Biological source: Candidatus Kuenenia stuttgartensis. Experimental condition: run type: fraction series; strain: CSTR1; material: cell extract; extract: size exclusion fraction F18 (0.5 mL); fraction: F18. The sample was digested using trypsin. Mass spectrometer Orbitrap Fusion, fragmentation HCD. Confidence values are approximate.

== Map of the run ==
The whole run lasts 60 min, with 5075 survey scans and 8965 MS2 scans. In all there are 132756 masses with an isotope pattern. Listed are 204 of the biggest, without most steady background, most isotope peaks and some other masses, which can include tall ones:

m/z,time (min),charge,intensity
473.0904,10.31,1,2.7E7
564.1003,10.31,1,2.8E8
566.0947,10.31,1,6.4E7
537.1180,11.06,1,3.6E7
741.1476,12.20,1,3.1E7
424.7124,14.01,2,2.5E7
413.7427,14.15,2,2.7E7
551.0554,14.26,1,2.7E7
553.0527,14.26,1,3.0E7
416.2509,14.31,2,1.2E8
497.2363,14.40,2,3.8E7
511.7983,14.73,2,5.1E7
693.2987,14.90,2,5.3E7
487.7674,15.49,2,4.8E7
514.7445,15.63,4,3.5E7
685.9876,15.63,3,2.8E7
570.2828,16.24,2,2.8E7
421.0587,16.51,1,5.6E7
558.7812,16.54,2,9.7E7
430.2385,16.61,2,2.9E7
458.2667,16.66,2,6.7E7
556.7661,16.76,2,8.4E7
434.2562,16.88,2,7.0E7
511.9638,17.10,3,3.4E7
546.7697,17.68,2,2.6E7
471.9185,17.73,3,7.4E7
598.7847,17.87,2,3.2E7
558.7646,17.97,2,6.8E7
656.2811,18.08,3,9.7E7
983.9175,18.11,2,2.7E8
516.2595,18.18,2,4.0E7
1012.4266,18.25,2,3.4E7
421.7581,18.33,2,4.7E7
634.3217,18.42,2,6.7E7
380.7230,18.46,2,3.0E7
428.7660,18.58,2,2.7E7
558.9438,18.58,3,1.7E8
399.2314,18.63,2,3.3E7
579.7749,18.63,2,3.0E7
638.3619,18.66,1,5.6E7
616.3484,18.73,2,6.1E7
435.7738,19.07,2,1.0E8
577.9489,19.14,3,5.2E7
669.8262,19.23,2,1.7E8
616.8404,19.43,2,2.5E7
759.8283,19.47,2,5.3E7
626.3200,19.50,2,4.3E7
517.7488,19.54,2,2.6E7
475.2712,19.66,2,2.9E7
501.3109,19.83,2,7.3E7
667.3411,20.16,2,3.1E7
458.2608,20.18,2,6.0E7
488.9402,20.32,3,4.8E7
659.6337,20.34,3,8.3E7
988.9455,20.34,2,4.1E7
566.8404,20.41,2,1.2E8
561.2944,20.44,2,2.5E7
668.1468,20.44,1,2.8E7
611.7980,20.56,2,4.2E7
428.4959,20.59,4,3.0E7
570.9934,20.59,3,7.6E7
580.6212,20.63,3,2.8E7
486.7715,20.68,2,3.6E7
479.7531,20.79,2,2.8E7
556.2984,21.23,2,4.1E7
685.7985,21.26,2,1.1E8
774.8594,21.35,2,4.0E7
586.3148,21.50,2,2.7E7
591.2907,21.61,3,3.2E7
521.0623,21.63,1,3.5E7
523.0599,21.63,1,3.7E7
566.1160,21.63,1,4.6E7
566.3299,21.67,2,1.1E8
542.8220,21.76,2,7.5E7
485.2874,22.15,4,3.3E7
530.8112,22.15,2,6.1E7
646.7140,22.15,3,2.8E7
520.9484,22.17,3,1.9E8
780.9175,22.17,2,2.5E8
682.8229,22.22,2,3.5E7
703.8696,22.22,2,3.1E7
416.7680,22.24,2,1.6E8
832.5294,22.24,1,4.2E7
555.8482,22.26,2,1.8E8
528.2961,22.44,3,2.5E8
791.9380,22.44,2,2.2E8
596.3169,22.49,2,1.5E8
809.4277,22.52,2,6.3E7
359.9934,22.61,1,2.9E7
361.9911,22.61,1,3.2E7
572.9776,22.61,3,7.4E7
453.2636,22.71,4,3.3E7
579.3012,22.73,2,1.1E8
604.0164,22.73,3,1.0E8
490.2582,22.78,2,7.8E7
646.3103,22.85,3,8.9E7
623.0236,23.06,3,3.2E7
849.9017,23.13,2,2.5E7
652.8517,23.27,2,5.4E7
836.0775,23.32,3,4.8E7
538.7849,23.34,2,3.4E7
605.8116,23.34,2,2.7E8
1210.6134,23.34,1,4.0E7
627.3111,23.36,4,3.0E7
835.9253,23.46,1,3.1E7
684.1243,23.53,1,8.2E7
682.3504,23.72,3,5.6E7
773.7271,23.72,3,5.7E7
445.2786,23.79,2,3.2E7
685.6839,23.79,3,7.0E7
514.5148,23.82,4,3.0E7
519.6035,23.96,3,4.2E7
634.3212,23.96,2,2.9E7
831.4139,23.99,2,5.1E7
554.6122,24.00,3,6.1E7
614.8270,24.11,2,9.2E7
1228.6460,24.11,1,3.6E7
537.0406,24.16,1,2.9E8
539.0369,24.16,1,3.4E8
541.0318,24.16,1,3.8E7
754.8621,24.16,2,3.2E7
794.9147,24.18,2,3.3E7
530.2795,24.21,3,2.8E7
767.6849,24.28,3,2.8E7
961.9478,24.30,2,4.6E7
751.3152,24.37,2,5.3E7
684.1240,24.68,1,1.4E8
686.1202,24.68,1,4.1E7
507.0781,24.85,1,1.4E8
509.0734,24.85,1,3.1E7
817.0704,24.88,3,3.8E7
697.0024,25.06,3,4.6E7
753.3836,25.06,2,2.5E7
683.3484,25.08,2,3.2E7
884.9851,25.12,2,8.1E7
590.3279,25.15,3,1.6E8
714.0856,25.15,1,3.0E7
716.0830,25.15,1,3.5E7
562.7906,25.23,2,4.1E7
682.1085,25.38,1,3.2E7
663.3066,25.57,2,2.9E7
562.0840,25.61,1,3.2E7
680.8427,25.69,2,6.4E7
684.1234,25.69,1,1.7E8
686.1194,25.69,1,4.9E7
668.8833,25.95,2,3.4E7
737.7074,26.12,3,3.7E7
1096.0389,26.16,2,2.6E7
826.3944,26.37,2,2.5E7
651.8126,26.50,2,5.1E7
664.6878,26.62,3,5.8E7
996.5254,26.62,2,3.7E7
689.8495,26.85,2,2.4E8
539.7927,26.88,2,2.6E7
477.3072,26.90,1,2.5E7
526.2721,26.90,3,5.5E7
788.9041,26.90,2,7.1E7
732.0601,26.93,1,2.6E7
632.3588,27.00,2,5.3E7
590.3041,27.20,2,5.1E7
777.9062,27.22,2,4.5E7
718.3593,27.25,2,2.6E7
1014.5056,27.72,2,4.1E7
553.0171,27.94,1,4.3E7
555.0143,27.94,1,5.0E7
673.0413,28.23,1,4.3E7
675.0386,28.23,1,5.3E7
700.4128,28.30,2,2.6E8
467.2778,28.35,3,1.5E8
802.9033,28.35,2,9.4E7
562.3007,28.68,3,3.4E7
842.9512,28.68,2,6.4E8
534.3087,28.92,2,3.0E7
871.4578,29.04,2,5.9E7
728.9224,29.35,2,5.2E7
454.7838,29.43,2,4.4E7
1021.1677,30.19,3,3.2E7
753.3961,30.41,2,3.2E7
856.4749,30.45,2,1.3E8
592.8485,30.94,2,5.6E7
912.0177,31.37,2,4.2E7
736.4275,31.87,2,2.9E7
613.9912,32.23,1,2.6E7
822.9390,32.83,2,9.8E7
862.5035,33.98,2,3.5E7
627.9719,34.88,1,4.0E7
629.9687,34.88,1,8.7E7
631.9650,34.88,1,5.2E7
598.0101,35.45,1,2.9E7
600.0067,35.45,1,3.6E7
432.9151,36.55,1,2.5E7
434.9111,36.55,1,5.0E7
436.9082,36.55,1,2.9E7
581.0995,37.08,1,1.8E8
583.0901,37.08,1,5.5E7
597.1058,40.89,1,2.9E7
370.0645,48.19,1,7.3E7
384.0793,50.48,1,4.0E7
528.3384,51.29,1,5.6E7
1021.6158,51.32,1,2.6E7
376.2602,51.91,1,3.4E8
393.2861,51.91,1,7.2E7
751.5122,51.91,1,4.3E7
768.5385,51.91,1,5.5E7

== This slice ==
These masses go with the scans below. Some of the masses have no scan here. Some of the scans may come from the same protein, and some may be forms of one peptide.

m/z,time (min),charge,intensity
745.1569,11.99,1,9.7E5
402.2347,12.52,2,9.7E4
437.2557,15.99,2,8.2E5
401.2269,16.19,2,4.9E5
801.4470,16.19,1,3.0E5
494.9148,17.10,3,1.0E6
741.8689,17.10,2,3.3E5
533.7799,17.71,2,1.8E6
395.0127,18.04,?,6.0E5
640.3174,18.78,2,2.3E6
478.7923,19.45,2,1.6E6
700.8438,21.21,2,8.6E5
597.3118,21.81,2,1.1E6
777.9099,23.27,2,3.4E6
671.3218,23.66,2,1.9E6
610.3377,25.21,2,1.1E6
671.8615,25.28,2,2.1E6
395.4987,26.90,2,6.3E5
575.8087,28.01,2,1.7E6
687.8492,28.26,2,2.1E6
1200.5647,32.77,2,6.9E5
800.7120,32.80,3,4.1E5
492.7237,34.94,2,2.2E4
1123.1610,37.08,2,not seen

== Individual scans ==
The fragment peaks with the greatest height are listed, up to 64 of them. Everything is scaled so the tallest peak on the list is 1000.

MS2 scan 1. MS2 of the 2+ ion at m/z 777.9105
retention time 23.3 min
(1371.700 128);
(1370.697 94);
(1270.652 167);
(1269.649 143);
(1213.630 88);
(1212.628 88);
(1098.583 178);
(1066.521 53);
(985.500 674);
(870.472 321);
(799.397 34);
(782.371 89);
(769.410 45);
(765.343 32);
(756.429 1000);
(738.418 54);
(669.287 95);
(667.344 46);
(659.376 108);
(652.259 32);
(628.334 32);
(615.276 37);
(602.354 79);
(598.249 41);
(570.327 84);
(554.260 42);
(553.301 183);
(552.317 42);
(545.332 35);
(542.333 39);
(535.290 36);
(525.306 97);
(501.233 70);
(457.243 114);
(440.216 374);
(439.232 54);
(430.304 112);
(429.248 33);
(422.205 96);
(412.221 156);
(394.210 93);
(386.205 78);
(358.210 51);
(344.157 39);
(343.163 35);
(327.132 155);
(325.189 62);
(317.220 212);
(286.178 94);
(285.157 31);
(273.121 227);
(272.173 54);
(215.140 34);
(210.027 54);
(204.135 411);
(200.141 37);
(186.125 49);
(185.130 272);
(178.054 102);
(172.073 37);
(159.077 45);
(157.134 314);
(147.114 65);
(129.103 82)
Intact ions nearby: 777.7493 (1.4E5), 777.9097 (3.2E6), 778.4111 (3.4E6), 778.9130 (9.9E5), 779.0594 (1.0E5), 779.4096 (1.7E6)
Putative peptide: ALTGNIDNPGGDIIGK (99%)
Matched peaks:
mz,ion
129.10,y1-H2O
147.11,y1
157.13,a2
159.08,int TG
172.07,int GN
185.13,b2
186.13,y2-H2O
204.14,y2
215.14,int LT
273.12,int TGN
285.16,int GNI
286.18,b3
317.22,y3
325.19,b4-H2O
327.13,int DNP
343.16,int NID
386.21,int LTGN
429.25,a5
430.30,y4
439.23,b5-H2O
440.22,b5-NH3
457.24,b5
542.33,a6
545.33,y5
552.32,b6-H2O
553.30,b6-NH3
570.33,b6
602.35,y6
659.38,y7
667.34,b7-H2O
738.42,y8-H2O
756.43,y8
782.37,b8-NH3
799.40,b8
870.47,y9
985.50,y10
1098.58,y11
1212.63,y12
1213.63,y12 isotope
1269.65,y13
1270.65,y13 isotope
1370.70,y14
1371.70,y14 isotope

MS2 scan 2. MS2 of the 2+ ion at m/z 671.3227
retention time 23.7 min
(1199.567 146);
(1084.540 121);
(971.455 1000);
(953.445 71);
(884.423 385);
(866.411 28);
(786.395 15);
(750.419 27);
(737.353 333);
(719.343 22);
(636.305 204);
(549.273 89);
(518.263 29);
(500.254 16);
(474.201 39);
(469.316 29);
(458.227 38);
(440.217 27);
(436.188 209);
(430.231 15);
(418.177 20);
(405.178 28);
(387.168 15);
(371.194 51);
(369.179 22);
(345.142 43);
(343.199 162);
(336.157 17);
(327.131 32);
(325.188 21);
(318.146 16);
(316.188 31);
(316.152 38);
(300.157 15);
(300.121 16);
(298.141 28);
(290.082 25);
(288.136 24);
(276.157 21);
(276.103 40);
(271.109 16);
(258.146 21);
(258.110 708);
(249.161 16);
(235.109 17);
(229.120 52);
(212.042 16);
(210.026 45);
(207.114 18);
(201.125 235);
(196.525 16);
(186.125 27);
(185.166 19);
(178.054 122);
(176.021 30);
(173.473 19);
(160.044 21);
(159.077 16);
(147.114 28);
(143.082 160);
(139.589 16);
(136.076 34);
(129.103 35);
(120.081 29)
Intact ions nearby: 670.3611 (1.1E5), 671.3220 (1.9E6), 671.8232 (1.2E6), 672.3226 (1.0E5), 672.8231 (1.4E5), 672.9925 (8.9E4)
Putative peptide: AADISFTSLC(cam)EK (99%)
Matched peaks:
mz,ion
120.08,immonium F
129.10,y1-H2O
143.08,b2
147.11,y1
201.13,int IS
207.11,int SF-CO
229.12,int DI
235.11,int SF
258.11,b3
258.15,y2-H2O
276.16,y2
290.08,int C(cam)E
298.14,int DIS-H2O
300.16,int ADI
316.15,int DIS
318.15,int SFT-H2O
336.16,int SFT
343.20,a4
369.18,y6++
371.19,b4
418.18,y3-H2O
430.23,a5
436.19,y3
440.22,b5-H2O
458.23,b5
549.27,y4
636.31,y5
719.34,y6-H2O
737.35,y6
866.41,y7-H2O
884.42,y7
953.45,y8-H2O
971.46,y8
1084.54,y9
1199.57,y10

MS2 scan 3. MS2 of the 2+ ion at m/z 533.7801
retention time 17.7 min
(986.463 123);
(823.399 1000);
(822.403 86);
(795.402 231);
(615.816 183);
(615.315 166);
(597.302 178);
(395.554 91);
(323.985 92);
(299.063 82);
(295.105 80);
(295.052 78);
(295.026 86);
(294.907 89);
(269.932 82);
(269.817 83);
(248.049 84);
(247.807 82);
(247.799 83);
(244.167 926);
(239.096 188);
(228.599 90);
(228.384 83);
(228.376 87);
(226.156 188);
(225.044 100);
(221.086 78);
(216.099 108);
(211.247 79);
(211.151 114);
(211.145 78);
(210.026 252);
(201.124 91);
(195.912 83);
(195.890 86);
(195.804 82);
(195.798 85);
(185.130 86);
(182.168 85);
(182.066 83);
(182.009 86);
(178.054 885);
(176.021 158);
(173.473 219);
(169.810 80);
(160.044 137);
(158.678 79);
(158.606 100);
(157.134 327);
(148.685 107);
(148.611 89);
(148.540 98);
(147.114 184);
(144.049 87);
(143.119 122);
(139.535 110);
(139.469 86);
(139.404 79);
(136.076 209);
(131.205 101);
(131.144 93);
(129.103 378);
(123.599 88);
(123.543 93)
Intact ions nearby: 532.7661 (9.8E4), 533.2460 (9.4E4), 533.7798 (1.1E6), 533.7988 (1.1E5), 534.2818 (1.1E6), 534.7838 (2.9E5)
Putative peptide: unassigned

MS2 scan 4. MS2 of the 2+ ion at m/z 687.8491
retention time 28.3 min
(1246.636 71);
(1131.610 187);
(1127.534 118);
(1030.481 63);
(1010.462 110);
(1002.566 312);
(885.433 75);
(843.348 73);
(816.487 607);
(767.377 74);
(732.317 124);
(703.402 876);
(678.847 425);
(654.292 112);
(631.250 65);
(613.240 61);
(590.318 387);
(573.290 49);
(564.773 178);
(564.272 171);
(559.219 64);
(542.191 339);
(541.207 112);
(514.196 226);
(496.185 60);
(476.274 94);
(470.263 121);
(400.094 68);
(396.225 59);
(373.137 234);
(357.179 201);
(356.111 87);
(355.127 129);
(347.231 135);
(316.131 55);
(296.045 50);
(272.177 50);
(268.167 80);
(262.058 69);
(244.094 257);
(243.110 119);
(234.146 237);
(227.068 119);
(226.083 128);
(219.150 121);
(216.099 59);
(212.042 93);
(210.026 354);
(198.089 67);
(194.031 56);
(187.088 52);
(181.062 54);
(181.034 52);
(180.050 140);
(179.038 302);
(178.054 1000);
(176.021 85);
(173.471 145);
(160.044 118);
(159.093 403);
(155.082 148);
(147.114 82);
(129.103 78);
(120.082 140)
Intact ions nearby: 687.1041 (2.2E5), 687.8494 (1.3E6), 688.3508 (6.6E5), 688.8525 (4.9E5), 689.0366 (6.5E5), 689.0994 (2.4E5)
Putative peptide: QDEWIINELSK (99%)
Matched peaks:
mz,ion
129.10,y1-H2O
147.11,y1
159.09,immonium W
216.10,a2
226.08,b2-H2O
227.07,b2-NH3
234.15,y2
244.09,b2
316.13,int EW
347.23,y3
355.13,b3-H2O
356.11,b3-NH3
357.18,int INE
373.14,b3
470.26,int IINE
476.27,y4
541.21,b4-H2O
542.19,b4-NH3
559.22,b4
573.29,y5-NH3
590.32,y5
654.29,b5-H2O
678.85,p-H2O++
703.40,y6
767.38,b6-H2O
816.49,y7
1002.57,y8
1010.46,b8-H2O
1131.61,y9
1246.64,y10

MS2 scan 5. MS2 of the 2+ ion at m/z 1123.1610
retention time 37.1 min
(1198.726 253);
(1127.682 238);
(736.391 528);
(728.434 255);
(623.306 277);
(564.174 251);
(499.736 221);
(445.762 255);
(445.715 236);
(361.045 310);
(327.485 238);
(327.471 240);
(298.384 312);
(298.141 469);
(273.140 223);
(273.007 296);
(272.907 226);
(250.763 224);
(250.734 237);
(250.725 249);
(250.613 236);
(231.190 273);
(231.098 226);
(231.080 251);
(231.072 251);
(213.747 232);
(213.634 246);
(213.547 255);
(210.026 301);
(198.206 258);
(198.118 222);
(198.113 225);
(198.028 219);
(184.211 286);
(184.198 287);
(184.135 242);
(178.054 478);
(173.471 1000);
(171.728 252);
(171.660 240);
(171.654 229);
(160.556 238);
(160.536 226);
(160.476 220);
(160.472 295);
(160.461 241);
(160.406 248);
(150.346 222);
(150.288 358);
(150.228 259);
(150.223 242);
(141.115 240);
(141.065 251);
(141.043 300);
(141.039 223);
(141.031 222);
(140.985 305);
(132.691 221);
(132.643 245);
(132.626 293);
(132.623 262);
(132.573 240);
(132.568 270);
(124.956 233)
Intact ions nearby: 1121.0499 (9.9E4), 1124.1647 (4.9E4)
Putative peptide: (pyro)-QTLPAEIVVLATGIKPNVSLAK (60%)
Matched peaks:
mz,ion
623.31,b6
728.43,y7
736.39,b7
1127.68,y11
1198.73,y12

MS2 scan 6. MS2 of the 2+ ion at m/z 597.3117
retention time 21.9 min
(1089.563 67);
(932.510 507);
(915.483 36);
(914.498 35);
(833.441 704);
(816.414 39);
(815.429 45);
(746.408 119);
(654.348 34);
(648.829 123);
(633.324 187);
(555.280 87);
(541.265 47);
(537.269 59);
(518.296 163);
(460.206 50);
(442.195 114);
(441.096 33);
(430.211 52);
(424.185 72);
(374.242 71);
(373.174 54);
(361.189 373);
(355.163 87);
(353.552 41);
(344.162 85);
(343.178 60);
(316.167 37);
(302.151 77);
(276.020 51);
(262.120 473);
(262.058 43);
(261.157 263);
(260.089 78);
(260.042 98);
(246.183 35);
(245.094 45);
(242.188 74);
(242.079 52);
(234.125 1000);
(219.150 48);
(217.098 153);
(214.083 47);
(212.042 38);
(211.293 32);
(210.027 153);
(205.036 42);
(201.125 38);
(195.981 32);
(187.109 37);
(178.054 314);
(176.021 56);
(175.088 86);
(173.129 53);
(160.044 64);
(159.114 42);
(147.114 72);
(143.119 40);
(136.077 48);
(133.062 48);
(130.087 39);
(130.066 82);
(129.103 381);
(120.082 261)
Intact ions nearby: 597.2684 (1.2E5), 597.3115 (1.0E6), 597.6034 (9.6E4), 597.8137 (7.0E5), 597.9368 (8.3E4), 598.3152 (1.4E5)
Putative peptide: NFVSIDGSIKN (99%)
Matched peaks:
mz,ion
120.08,immonium F
133.06,y1
159.11,int VS-CO
173.13,int SI-CO
187.11,int VS
201.13,int SI
234.13,a2
242.08,int DGS-H2O
242.19,int IK
245.09,b2-NH3
260.09,int DGS
261.16,y2
262.12,b2
343.18,b3-H2O
344.16,b3-NH3
361.19,b3
373.17,int SIDG
374.24,y3
430.21,b4-H2O
518.30,y5
633.32,y6
746.41,y7
815.43,y8-H2O
816.41,y8-NH3
833.44,y8
914.50,y9-H2O
915.48,y9-NH3
932.51,y9

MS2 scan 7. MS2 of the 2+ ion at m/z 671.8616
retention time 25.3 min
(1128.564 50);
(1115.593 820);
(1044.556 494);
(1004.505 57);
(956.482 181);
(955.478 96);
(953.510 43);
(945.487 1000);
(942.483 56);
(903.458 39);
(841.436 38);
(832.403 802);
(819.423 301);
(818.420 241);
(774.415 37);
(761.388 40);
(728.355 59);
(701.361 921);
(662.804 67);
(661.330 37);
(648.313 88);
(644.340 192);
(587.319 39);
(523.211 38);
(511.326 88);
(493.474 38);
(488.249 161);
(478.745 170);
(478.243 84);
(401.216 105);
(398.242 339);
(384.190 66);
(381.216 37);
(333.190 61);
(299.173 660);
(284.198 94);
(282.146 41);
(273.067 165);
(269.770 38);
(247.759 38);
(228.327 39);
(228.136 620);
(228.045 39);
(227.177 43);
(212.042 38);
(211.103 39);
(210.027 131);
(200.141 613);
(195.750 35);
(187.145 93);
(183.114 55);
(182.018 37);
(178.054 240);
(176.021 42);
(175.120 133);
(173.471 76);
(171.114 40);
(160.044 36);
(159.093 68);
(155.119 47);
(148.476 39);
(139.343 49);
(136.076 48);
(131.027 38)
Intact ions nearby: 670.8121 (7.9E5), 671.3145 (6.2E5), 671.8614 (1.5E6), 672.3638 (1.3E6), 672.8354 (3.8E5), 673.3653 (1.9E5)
Putative peptide: NIAVLMGGVSPER (99%)
Matched peaks:
mz,ion
171.11,int AV
175.12,y1
200.14,a2
228.14,b2
282.15,b3-NH3
284.20,int IAV
299.17,b3
381.22,b4-NH3
384.19,y3-NH3
398.24,b4
401.22,y3
488.25,y4
511.33,b5
587.32,y5
644.34,y6
701.36,y7
832.40,y8
945.49,y9
1044.56,y10
1115.59,y11
Another precursor seems to contribute: LLLTEIEAGQTR (2+), giving b2 227.18, y6 661.33, y7 774.42, y8 903.46, y9 1004.51

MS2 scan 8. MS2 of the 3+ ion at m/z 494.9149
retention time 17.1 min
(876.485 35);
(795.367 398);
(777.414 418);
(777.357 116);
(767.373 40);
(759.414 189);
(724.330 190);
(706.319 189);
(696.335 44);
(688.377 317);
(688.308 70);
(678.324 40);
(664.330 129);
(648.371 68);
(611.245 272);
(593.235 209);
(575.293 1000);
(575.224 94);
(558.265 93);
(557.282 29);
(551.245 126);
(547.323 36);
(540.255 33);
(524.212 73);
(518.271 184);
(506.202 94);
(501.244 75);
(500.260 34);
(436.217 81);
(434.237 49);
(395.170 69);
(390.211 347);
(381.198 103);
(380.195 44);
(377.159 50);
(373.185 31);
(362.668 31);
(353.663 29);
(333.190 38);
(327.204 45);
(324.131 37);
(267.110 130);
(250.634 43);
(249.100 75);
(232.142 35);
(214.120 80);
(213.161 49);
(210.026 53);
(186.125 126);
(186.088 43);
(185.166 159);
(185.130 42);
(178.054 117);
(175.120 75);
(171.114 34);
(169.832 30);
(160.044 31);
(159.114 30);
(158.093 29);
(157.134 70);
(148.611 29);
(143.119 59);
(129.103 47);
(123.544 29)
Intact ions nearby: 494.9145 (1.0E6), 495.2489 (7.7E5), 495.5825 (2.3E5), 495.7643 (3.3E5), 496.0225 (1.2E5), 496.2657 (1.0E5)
Putative peptide: EHGAESIALGQGTGR (99%)
Matched peaks:
mz,ion
143.12,int LG-CO
157.13,int IA-CO
158.09,y1-NH3
171.11,int LG
175.12,y1
185.13,int IA
186.09,int GQ
232.14,y2
249.10,b2-H2O
250.63,y5-H2O++
267.11,b2
324.13,b3
333.19,y3
353.66,b7-H2O++
362.67,b7++
373.19,y4-NH3
377.16,b4-H2O
390.21,y4
395.17,b4
500.26,y5-H2O
501.24,y5-NH3
506.20,b5-H2O
518.27,y5
524.21,b5
557.28,y6-H2O
558.27,y6-NH3
575.29,y6
593.24,b6-H2O
611.25,b6
688.38,y7
696.34,a7
706.32,b7-H2O
724.33,b7
759.41,y8
767.37,a8
777.36,b8-H2O
795.37,b8

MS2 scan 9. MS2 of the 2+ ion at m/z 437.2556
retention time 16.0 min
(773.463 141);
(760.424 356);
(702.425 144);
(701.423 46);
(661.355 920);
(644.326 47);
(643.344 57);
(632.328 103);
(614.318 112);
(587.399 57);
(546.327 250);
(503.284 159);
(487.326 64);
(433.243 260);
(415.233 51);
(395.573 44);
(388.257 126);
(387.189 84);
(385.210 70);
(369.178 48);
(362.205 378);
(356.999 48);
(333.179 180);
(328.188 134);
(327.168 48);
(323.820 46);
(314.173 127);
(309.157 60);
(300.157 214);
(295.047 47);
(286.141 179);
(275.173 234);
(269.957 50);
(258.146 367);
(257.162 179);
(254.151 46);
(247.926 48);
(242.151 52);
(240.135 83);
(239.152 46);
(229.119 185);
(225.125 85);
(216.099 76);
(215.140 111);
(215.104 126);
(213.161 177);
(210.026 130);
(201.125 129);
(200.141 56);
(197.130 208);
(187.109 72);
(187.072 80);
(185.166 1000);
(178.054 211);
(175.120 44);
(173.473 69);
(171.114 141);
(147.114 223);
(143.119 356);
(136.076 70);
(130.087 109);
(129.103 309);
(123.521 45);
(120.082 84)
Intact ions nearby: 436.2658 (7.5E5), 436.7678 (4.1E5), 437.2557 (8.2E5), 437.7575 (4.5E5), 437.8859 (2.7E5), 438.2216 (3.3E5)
Putative peptide: IVDLASQK (99%)
Matched peaks:
mz,ion
129.10,y1-H2O
130.09,y1-NH3
147.11,y1
185.17,a2
187.11,int VD-CO
201.13,int DL-CO
213.16,b2
215.10,int VD
216.10,int SQ
229.12,int DL
257.16,y2-H2O
258.15,y2-NH3
275.17,y2
300.16,int DLA
328.19,b3
362.21,y3
387.19,int DLAS
415.23,y4-H2O
433.24,y4
546.33,y5
643.34,y6-H2O
644.33,y6-NH3
661.36,y6
760.42,y7
Another precursor seems to contribute: VADVVIQK (2+), giving b2 171.11, b3 286.14, b4 385.21, y3 388.26, y4 487.33, y6 701.42

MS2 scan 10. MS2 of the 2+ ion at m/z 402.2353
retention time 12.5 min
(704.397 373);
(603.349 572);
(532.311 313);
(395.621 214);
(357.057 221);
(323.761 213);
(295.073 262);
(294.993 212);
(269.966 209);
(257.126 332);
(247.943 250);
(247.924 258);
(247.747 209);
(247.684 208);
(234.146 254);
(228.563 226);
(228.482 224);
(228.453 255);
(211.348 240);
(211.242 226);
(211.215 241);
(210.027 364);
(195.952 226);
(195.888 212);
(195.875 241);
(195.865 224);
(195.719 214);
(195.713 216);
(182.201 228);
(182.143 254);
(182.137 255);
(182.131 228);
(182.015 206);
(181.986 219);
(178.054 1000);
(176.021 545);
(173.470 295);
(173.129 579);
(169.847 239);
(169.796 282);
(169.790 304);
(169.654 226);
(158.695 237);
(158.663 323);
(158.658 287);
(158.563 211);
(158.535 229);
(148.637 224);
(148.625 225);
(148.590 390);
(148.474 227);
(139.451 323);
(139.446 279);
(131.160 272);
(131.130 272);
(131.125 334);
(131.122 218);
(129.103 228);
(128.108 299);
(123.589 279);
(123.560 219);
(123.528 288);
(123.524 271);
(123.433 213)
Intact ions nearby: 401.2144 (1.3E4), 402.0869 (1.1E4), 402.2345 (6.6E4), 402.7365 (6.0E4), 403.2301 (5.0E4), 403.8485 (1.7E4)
Putative peptide: VTAGQLSK (90%)
Matched peaks:
mz,ion
129.10,y1-H2O
173.13,a2
234.15,y2
532.31,y5
603.35,y6
704.40,y7

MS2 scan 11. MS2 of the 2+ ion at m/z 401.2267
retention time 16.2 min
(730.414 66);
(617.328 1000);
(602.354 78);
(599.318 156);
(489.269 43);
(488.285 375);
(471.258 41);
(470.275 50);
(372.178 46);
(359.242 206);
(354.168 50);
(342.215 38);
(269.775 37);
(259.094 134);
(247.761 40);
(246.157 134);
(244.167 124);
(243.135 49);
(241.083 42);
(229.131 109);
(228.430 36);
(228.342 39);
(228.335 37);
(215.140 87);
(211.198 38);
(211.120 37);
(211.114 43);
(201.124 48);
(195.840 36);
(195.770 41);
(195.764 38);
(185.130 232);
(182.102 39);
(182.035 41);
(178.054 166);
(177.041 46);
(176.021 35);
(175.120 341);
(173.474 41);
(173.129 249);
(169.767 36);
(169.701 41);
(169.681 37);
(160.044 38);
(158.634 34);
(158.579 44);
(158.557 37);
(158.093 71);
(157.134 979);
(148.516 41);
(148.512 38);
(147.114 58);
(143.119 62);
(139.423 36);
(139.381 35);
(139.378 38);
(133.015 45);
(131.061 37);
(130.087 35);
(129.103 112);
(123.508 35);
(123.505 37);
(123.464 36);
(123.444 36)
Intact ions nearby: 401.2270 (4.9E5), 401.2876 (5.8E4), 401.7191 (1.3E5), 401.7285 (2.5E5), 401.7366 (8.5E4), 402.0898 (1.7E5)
Putative peptide: ALEEIAR (99%)
Matched peaks:
mz,ion
157.13,a2
158.09,y1-NH3
175.12,y1
185.13,b2
215.14,int LE-CO
229.13,y2-NH3
241.08,int EE-H2O
243.14,int LE
246.16,y2
259.09,int EE
342.22,y3-NH3
354.17,int LEE-H2O
359.24,y3
372.18,int LEE
470.28,y4-H2O
471.26,y4-NH3
488.29,y4
599.32,y5-H2O
617.33,y5
730.41,y6

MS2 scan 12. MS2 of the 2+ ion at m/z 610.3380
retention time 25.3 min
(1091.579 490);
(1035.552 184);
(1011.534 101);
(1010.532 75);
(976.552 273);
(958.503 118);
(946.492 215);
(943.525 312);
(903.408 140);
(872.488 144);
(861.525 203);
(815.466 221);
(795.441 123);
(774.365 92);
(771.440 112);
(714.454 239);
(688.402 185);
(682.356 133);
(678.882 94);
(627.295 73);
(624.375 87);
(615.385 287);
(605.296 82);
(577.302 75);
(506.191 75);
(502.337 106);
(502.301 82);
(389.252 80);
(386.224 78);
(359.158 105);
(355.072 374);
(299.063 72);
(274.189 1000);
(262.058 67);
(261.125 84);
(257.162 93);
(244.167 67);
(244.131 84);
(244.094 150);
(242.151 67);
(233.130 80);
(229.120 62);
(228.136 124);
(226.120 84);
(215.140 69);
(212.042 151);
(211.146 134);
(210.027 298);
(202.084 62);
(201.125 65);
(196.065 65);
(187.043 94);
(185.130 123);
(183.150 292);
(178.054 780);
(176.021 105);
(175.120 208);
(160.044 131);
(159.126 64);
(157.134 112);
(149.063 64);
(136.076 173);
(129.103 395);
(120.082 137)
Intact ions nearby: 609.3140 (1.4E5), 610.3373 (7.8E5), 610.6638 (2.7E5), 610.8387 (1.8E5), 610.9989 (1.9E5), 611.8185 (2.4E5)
Putative peptide: KDDFVLLDVR (99%)
Matched peaks:
mz,ion
120.08,immonium F
175.12,y1
226.12,b2-H2O
244.13,b2
257.16,y2-NH3
274.19,y2
359.16,b3
502.30,y4
577.30,a5
605.30,b5
615.39,y5
714.45,y6
861.53,y7
946.49,b8
976.55,y8
1091.58,y9

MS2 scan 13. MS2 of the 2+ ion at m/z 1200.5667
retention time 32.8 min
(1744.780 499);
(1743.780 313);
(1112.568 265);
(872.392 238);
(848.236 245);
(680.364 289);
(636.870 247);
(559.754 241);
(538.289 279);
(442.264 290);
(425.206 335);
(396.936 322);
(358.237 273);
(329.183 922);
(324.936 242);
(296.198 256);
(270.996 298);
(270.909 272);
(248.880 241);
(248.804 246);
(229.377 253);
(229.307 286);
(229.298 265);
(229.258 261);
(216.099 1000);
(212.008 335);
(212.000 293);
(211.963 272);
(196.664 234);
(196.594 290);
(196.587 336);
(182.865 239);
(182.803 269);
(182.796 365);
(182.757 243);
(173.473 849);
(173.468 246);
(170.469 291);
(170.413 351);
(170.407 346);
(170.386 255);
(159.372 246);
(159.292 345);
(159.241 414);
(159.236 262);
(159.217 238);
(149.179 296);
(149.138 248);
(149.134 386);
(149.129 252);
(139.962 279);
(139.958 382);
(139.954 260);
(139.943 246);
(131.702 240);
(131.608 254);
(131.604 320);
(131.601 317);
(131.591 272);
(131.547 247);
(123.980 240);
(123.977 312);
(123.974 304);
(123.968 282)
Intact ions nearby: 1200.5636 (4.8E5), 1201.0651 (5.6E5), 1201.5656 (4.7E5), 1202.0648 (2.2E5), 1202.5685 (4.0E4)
Putative peptide: TNILNTPC(cam)C(cam)DVGFLDAALYDK (90%)
Matched peaks:
mz,ion
216.10,b2
329.18,b3
425.21,y3
442.26,b4
538.29,y4
680.36,y6
872.39,y15++
1112.57,y10
1743.78,y15
1744.78,y15 isotope

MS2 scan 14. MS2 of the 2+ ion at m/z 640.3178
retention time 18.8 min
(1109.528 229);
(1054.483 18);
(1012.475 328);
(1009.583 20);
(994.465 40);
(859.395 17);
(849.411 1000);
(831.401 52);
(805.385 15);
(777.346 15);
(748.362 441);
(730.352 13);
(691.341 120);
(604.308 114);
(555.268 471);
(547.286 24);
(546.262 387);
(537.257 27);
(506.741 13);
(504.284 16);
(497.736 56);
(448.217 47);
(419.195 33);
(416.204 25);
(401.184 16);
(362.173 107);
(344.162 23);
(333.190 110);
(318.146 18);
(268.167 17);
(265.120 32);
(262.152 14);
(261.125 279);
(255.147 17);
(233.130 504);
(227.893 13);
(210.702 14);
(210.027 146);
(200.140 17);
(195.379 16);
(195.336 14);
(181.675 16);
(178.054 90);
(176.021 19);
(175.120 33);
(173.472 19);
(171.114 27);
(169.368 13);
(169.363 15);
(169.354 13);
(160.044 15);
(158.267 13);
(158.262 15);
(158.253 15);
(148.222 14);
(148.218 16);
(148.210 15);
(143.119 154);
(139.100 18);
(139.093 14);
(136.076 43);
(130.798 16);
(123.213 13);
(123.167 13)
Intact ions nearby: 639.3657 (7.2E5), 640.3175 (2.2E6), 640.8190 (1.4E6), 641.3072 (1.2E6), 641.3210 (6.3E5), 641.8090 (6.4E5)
Putative peptide: GIPYTGSGVDASR (99%)
Matched peaks:
mz,ion
136.08,immonium Y
143.12,a2
171.11,b2
175.12,y1
233.13,int PY-CO
261.13,int PY
262.15,y2
265.12,int YT
268.17,b3
333.19,y3
344.16,int PYT-H2O
362.17,int PYT
416.20,y9-H2O++
419.20,int PYTG
448.22,y4
497.74,y10-H2O++
506.74,y10++
546.26,y11-H2O++
547.29,y5
555.27,y11++
604.31,y6
691.34,y7
730.35,y8-H2O
748.36,y8
831.40,y9-H2O
849.41,y9
994.47,y10-H2O
1012.48,y10
1109.53,y11

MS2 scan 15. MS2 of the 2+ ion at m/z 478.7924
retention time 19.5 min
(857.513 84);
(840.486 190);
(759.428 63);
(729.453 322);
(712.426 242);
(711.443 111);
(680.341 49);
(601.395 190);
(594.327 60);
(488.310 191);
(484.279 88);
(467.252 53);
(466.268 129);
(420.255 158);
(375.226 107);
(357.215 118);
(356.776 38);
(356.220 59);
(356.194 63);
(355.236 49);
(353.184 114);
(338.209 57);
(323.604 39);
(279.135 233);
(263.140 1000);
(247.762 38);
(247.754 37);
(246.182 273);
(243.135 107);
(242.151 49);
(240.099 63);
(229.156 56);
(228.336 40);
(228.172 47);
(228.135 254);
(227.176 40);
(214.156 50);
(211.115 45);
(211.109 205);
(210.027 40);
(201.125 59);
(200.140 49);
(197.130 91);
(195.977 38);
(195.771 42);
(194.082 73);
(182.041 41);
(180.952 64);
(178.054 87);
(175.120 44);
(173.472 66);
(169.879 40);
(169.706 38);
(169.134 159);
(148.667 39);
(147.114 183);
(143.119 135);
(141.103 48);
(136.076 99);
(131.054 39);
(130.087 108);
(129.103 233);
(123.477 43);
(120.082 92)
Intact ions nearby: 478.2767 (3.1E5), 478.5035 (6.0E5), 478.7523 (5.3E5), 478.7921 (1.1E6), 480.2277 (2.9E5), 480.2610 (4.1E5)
Putative peptide: VQQLLEVK (99%)
Matched peaks:
mz,ion
129.10,y1-H2O
130.09,y1-NH3
147.11,y1
200.14,a2
211.11,b2-NH3
214.16,int QL-CO
227.18,int LL
228.14,b2
228.17,y2-H2O
229.16,y2-NH3
242.15,int QL
243.14,int LE
246.18,y2
338.21,int LLE-H2O
355.24,int QLL
356.19,b3
356.22,int LLE
357.22,y3-H2O
375.23,y3
420.26,y7-H2O++
484.28,int QLLE
488.31,y4
601.40,y5
711.44,y6-H2O
712.43,y6-NH3
729.45,y6
840.49,y7-NH3
857.51,y7

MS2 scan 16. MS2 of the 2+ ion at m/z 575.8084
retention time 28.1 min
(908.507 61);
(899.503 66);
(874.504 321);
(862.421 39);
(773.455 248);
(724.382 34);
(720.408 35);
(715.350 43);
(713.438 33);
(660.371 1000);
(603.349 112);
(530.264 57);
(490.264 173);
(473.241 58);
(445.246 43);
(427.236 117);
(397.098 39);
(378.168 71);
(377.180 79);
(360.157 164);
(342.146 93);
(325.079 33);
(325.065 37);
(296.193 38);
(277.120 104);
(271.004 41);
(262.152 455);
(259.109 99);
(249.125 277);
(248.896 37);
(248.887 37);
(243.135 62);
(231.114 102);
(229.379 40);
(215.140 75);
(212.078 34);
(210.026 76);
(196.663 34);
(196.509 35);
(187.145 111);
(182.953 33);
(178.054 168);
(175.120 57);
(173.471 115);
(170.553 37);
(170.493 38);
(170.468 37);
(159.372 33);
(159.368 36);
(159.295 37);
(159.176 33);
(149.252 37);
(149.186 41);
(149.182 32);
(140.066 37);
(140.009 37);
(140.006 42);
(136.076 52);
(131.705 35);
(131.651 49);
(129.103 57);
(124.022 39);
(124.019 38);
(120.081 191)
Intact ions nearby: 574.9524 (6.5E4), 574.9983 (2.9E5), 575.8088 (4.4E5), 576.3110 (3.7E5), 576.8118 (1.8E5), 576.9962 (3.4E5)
Putative peptide: EFTIGILDSR (99%)
Matched peaks:
mz,ion
120.08,immonium F
175.12,y1
187.15,int TI-CO
215.14,int TI
249.13,a2
259.11,b2-H2O
262.15,y2
277.12,b2
360.16,b3-H2O
377.18,y3
378.17,b3
473.24,b4-H2O
490.26,y4
530.26,b5-H2O
603.35,y5
660.37,y6
773.46,y7
874.50,y8

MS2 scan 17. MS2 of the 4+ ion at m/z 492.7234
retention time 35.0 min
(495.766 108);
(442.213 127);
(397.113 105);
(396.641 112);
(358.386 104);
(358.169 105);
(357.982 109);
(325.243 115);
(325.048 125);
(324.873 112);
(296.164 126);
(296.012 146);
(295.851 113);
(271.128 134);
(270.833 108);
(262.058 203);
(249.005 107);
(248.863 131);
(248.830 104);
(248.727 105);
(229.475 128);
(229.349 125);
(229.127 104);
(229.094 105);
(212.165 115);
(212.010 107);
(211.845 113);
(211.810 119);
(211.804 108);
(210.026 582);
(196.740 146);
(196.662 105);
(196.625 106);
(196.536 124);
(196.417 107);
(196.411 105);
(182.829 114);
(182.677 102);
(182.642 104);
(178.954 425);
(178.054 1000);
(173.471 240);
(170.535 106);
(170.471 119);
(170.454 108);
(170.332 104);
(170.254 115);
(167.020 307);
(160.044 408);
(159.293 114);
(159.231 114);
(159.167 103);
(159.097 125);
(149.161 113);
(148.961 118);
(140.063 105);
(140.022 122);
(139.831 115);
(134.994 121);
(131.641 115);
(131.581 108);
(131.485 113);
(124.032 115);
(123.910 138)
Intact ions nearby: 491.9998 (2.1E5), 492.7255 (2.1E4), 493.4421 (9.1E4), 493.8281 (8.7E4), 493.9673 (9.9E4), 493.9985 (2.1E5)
Putative peptide: unidentified

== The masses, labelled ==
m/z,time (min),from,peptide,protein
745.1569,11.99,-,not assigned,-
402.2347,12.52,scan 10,VTAGQLSK,nox
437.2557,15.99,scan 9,IVDLASQK,ddlA
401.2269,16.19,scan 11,ALEEIAR,"Similar to molybdopterin oxidoreductase, molybdopterin-containing subunit (Q1PVN8)"
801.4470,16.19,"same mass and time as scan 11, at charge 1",ALEEIAR,"Similar to molybdopterin oxidoreductase, molybdopterin-containing subunit (Q1PVN8)"
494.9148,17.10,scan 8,EHGAESIALGQGTGR,"Similar to molybdopterin oxidoreductase, molybdopterin-containing subunit (Q1PVN8)"
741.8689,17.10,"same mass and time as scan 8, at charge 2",EHGAESIALGQGTGR,"Similar to molybdopterin oxidoreductase, molybdopterin-containing subunit (Q1PVN8)"
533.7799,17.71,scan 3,not assigned,-
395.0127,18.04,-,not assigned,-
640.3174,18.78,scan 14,GIPYTGSGVDASR,ddlA
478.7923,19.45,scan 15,VQQLLEVK,ddlA
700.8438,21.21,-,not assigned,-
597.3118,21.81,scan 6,NFVSIDGSIKN,ddlA
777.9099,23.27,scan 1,ALTGNIDNPGGDIIGK,"Similar to molybdopterin oxidoreductase, molybdopterin-containing subunit (Q1PVN8)"
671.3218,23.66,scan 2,AADISFTSLC(cam)EK,ddlA
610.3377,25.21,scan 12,KDDFVLLDVR,nox
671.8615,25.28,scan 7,NIAVLMGGVSPER,ddlA
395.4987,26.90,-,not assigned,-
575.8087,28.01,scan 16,EFTIGILDSR,ddlA
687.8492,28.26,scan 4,QDEWIINELSK,"Similar to molybdopterin oxidoreductase, molybdopterin-containing subunit (Q1PVN8)"
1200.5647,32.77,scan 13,TNILNTPC(cam)C(cam)DVGFLDAALYDK,ddlA
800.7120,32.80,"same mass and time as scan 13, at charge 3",TNILNTPC(cam)C(cam)DVGFLDAALYDK,ddlA
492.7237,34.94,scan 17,not assigned,-
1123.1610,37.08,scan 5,(pyro)-QTLPAEIVVLATGIKPNVSLAK (uncertain),"nox, if the peptide is right"

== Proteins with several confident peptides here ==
- Scans 1, 4, 8 and 11: 4 peptides of Similar to molybdopterin oxidoreductase, molybdopterin-containing subunit (kustc0546, Q1PVN8, Kuenenia stuttgartiensis). These scans cover residues 115-121, 129-143, 347-362 and 503-513 of its 733 residues.
- Scans 2, 6, 7, 9, 13, 14, 15 and 16: 8 peptides of D-alanine--D-alanine ligase (ddlA, Q1Q6C5, Kuenenia stuttgartiensis). These scans cover residues 5-17, 73-93, 184-193, 231-251 and 304-334 of its 334 residues.
- Scans 10 and 12: 2 peptides of Putative pyridine nucleotide-disulfide oxidoreductase (nox, Q1Q0R7, Kuenenia stuttgartiensis). These scans cover residues 418-425 and 471-480 of its 555 residues. Scan 5 may belong here too.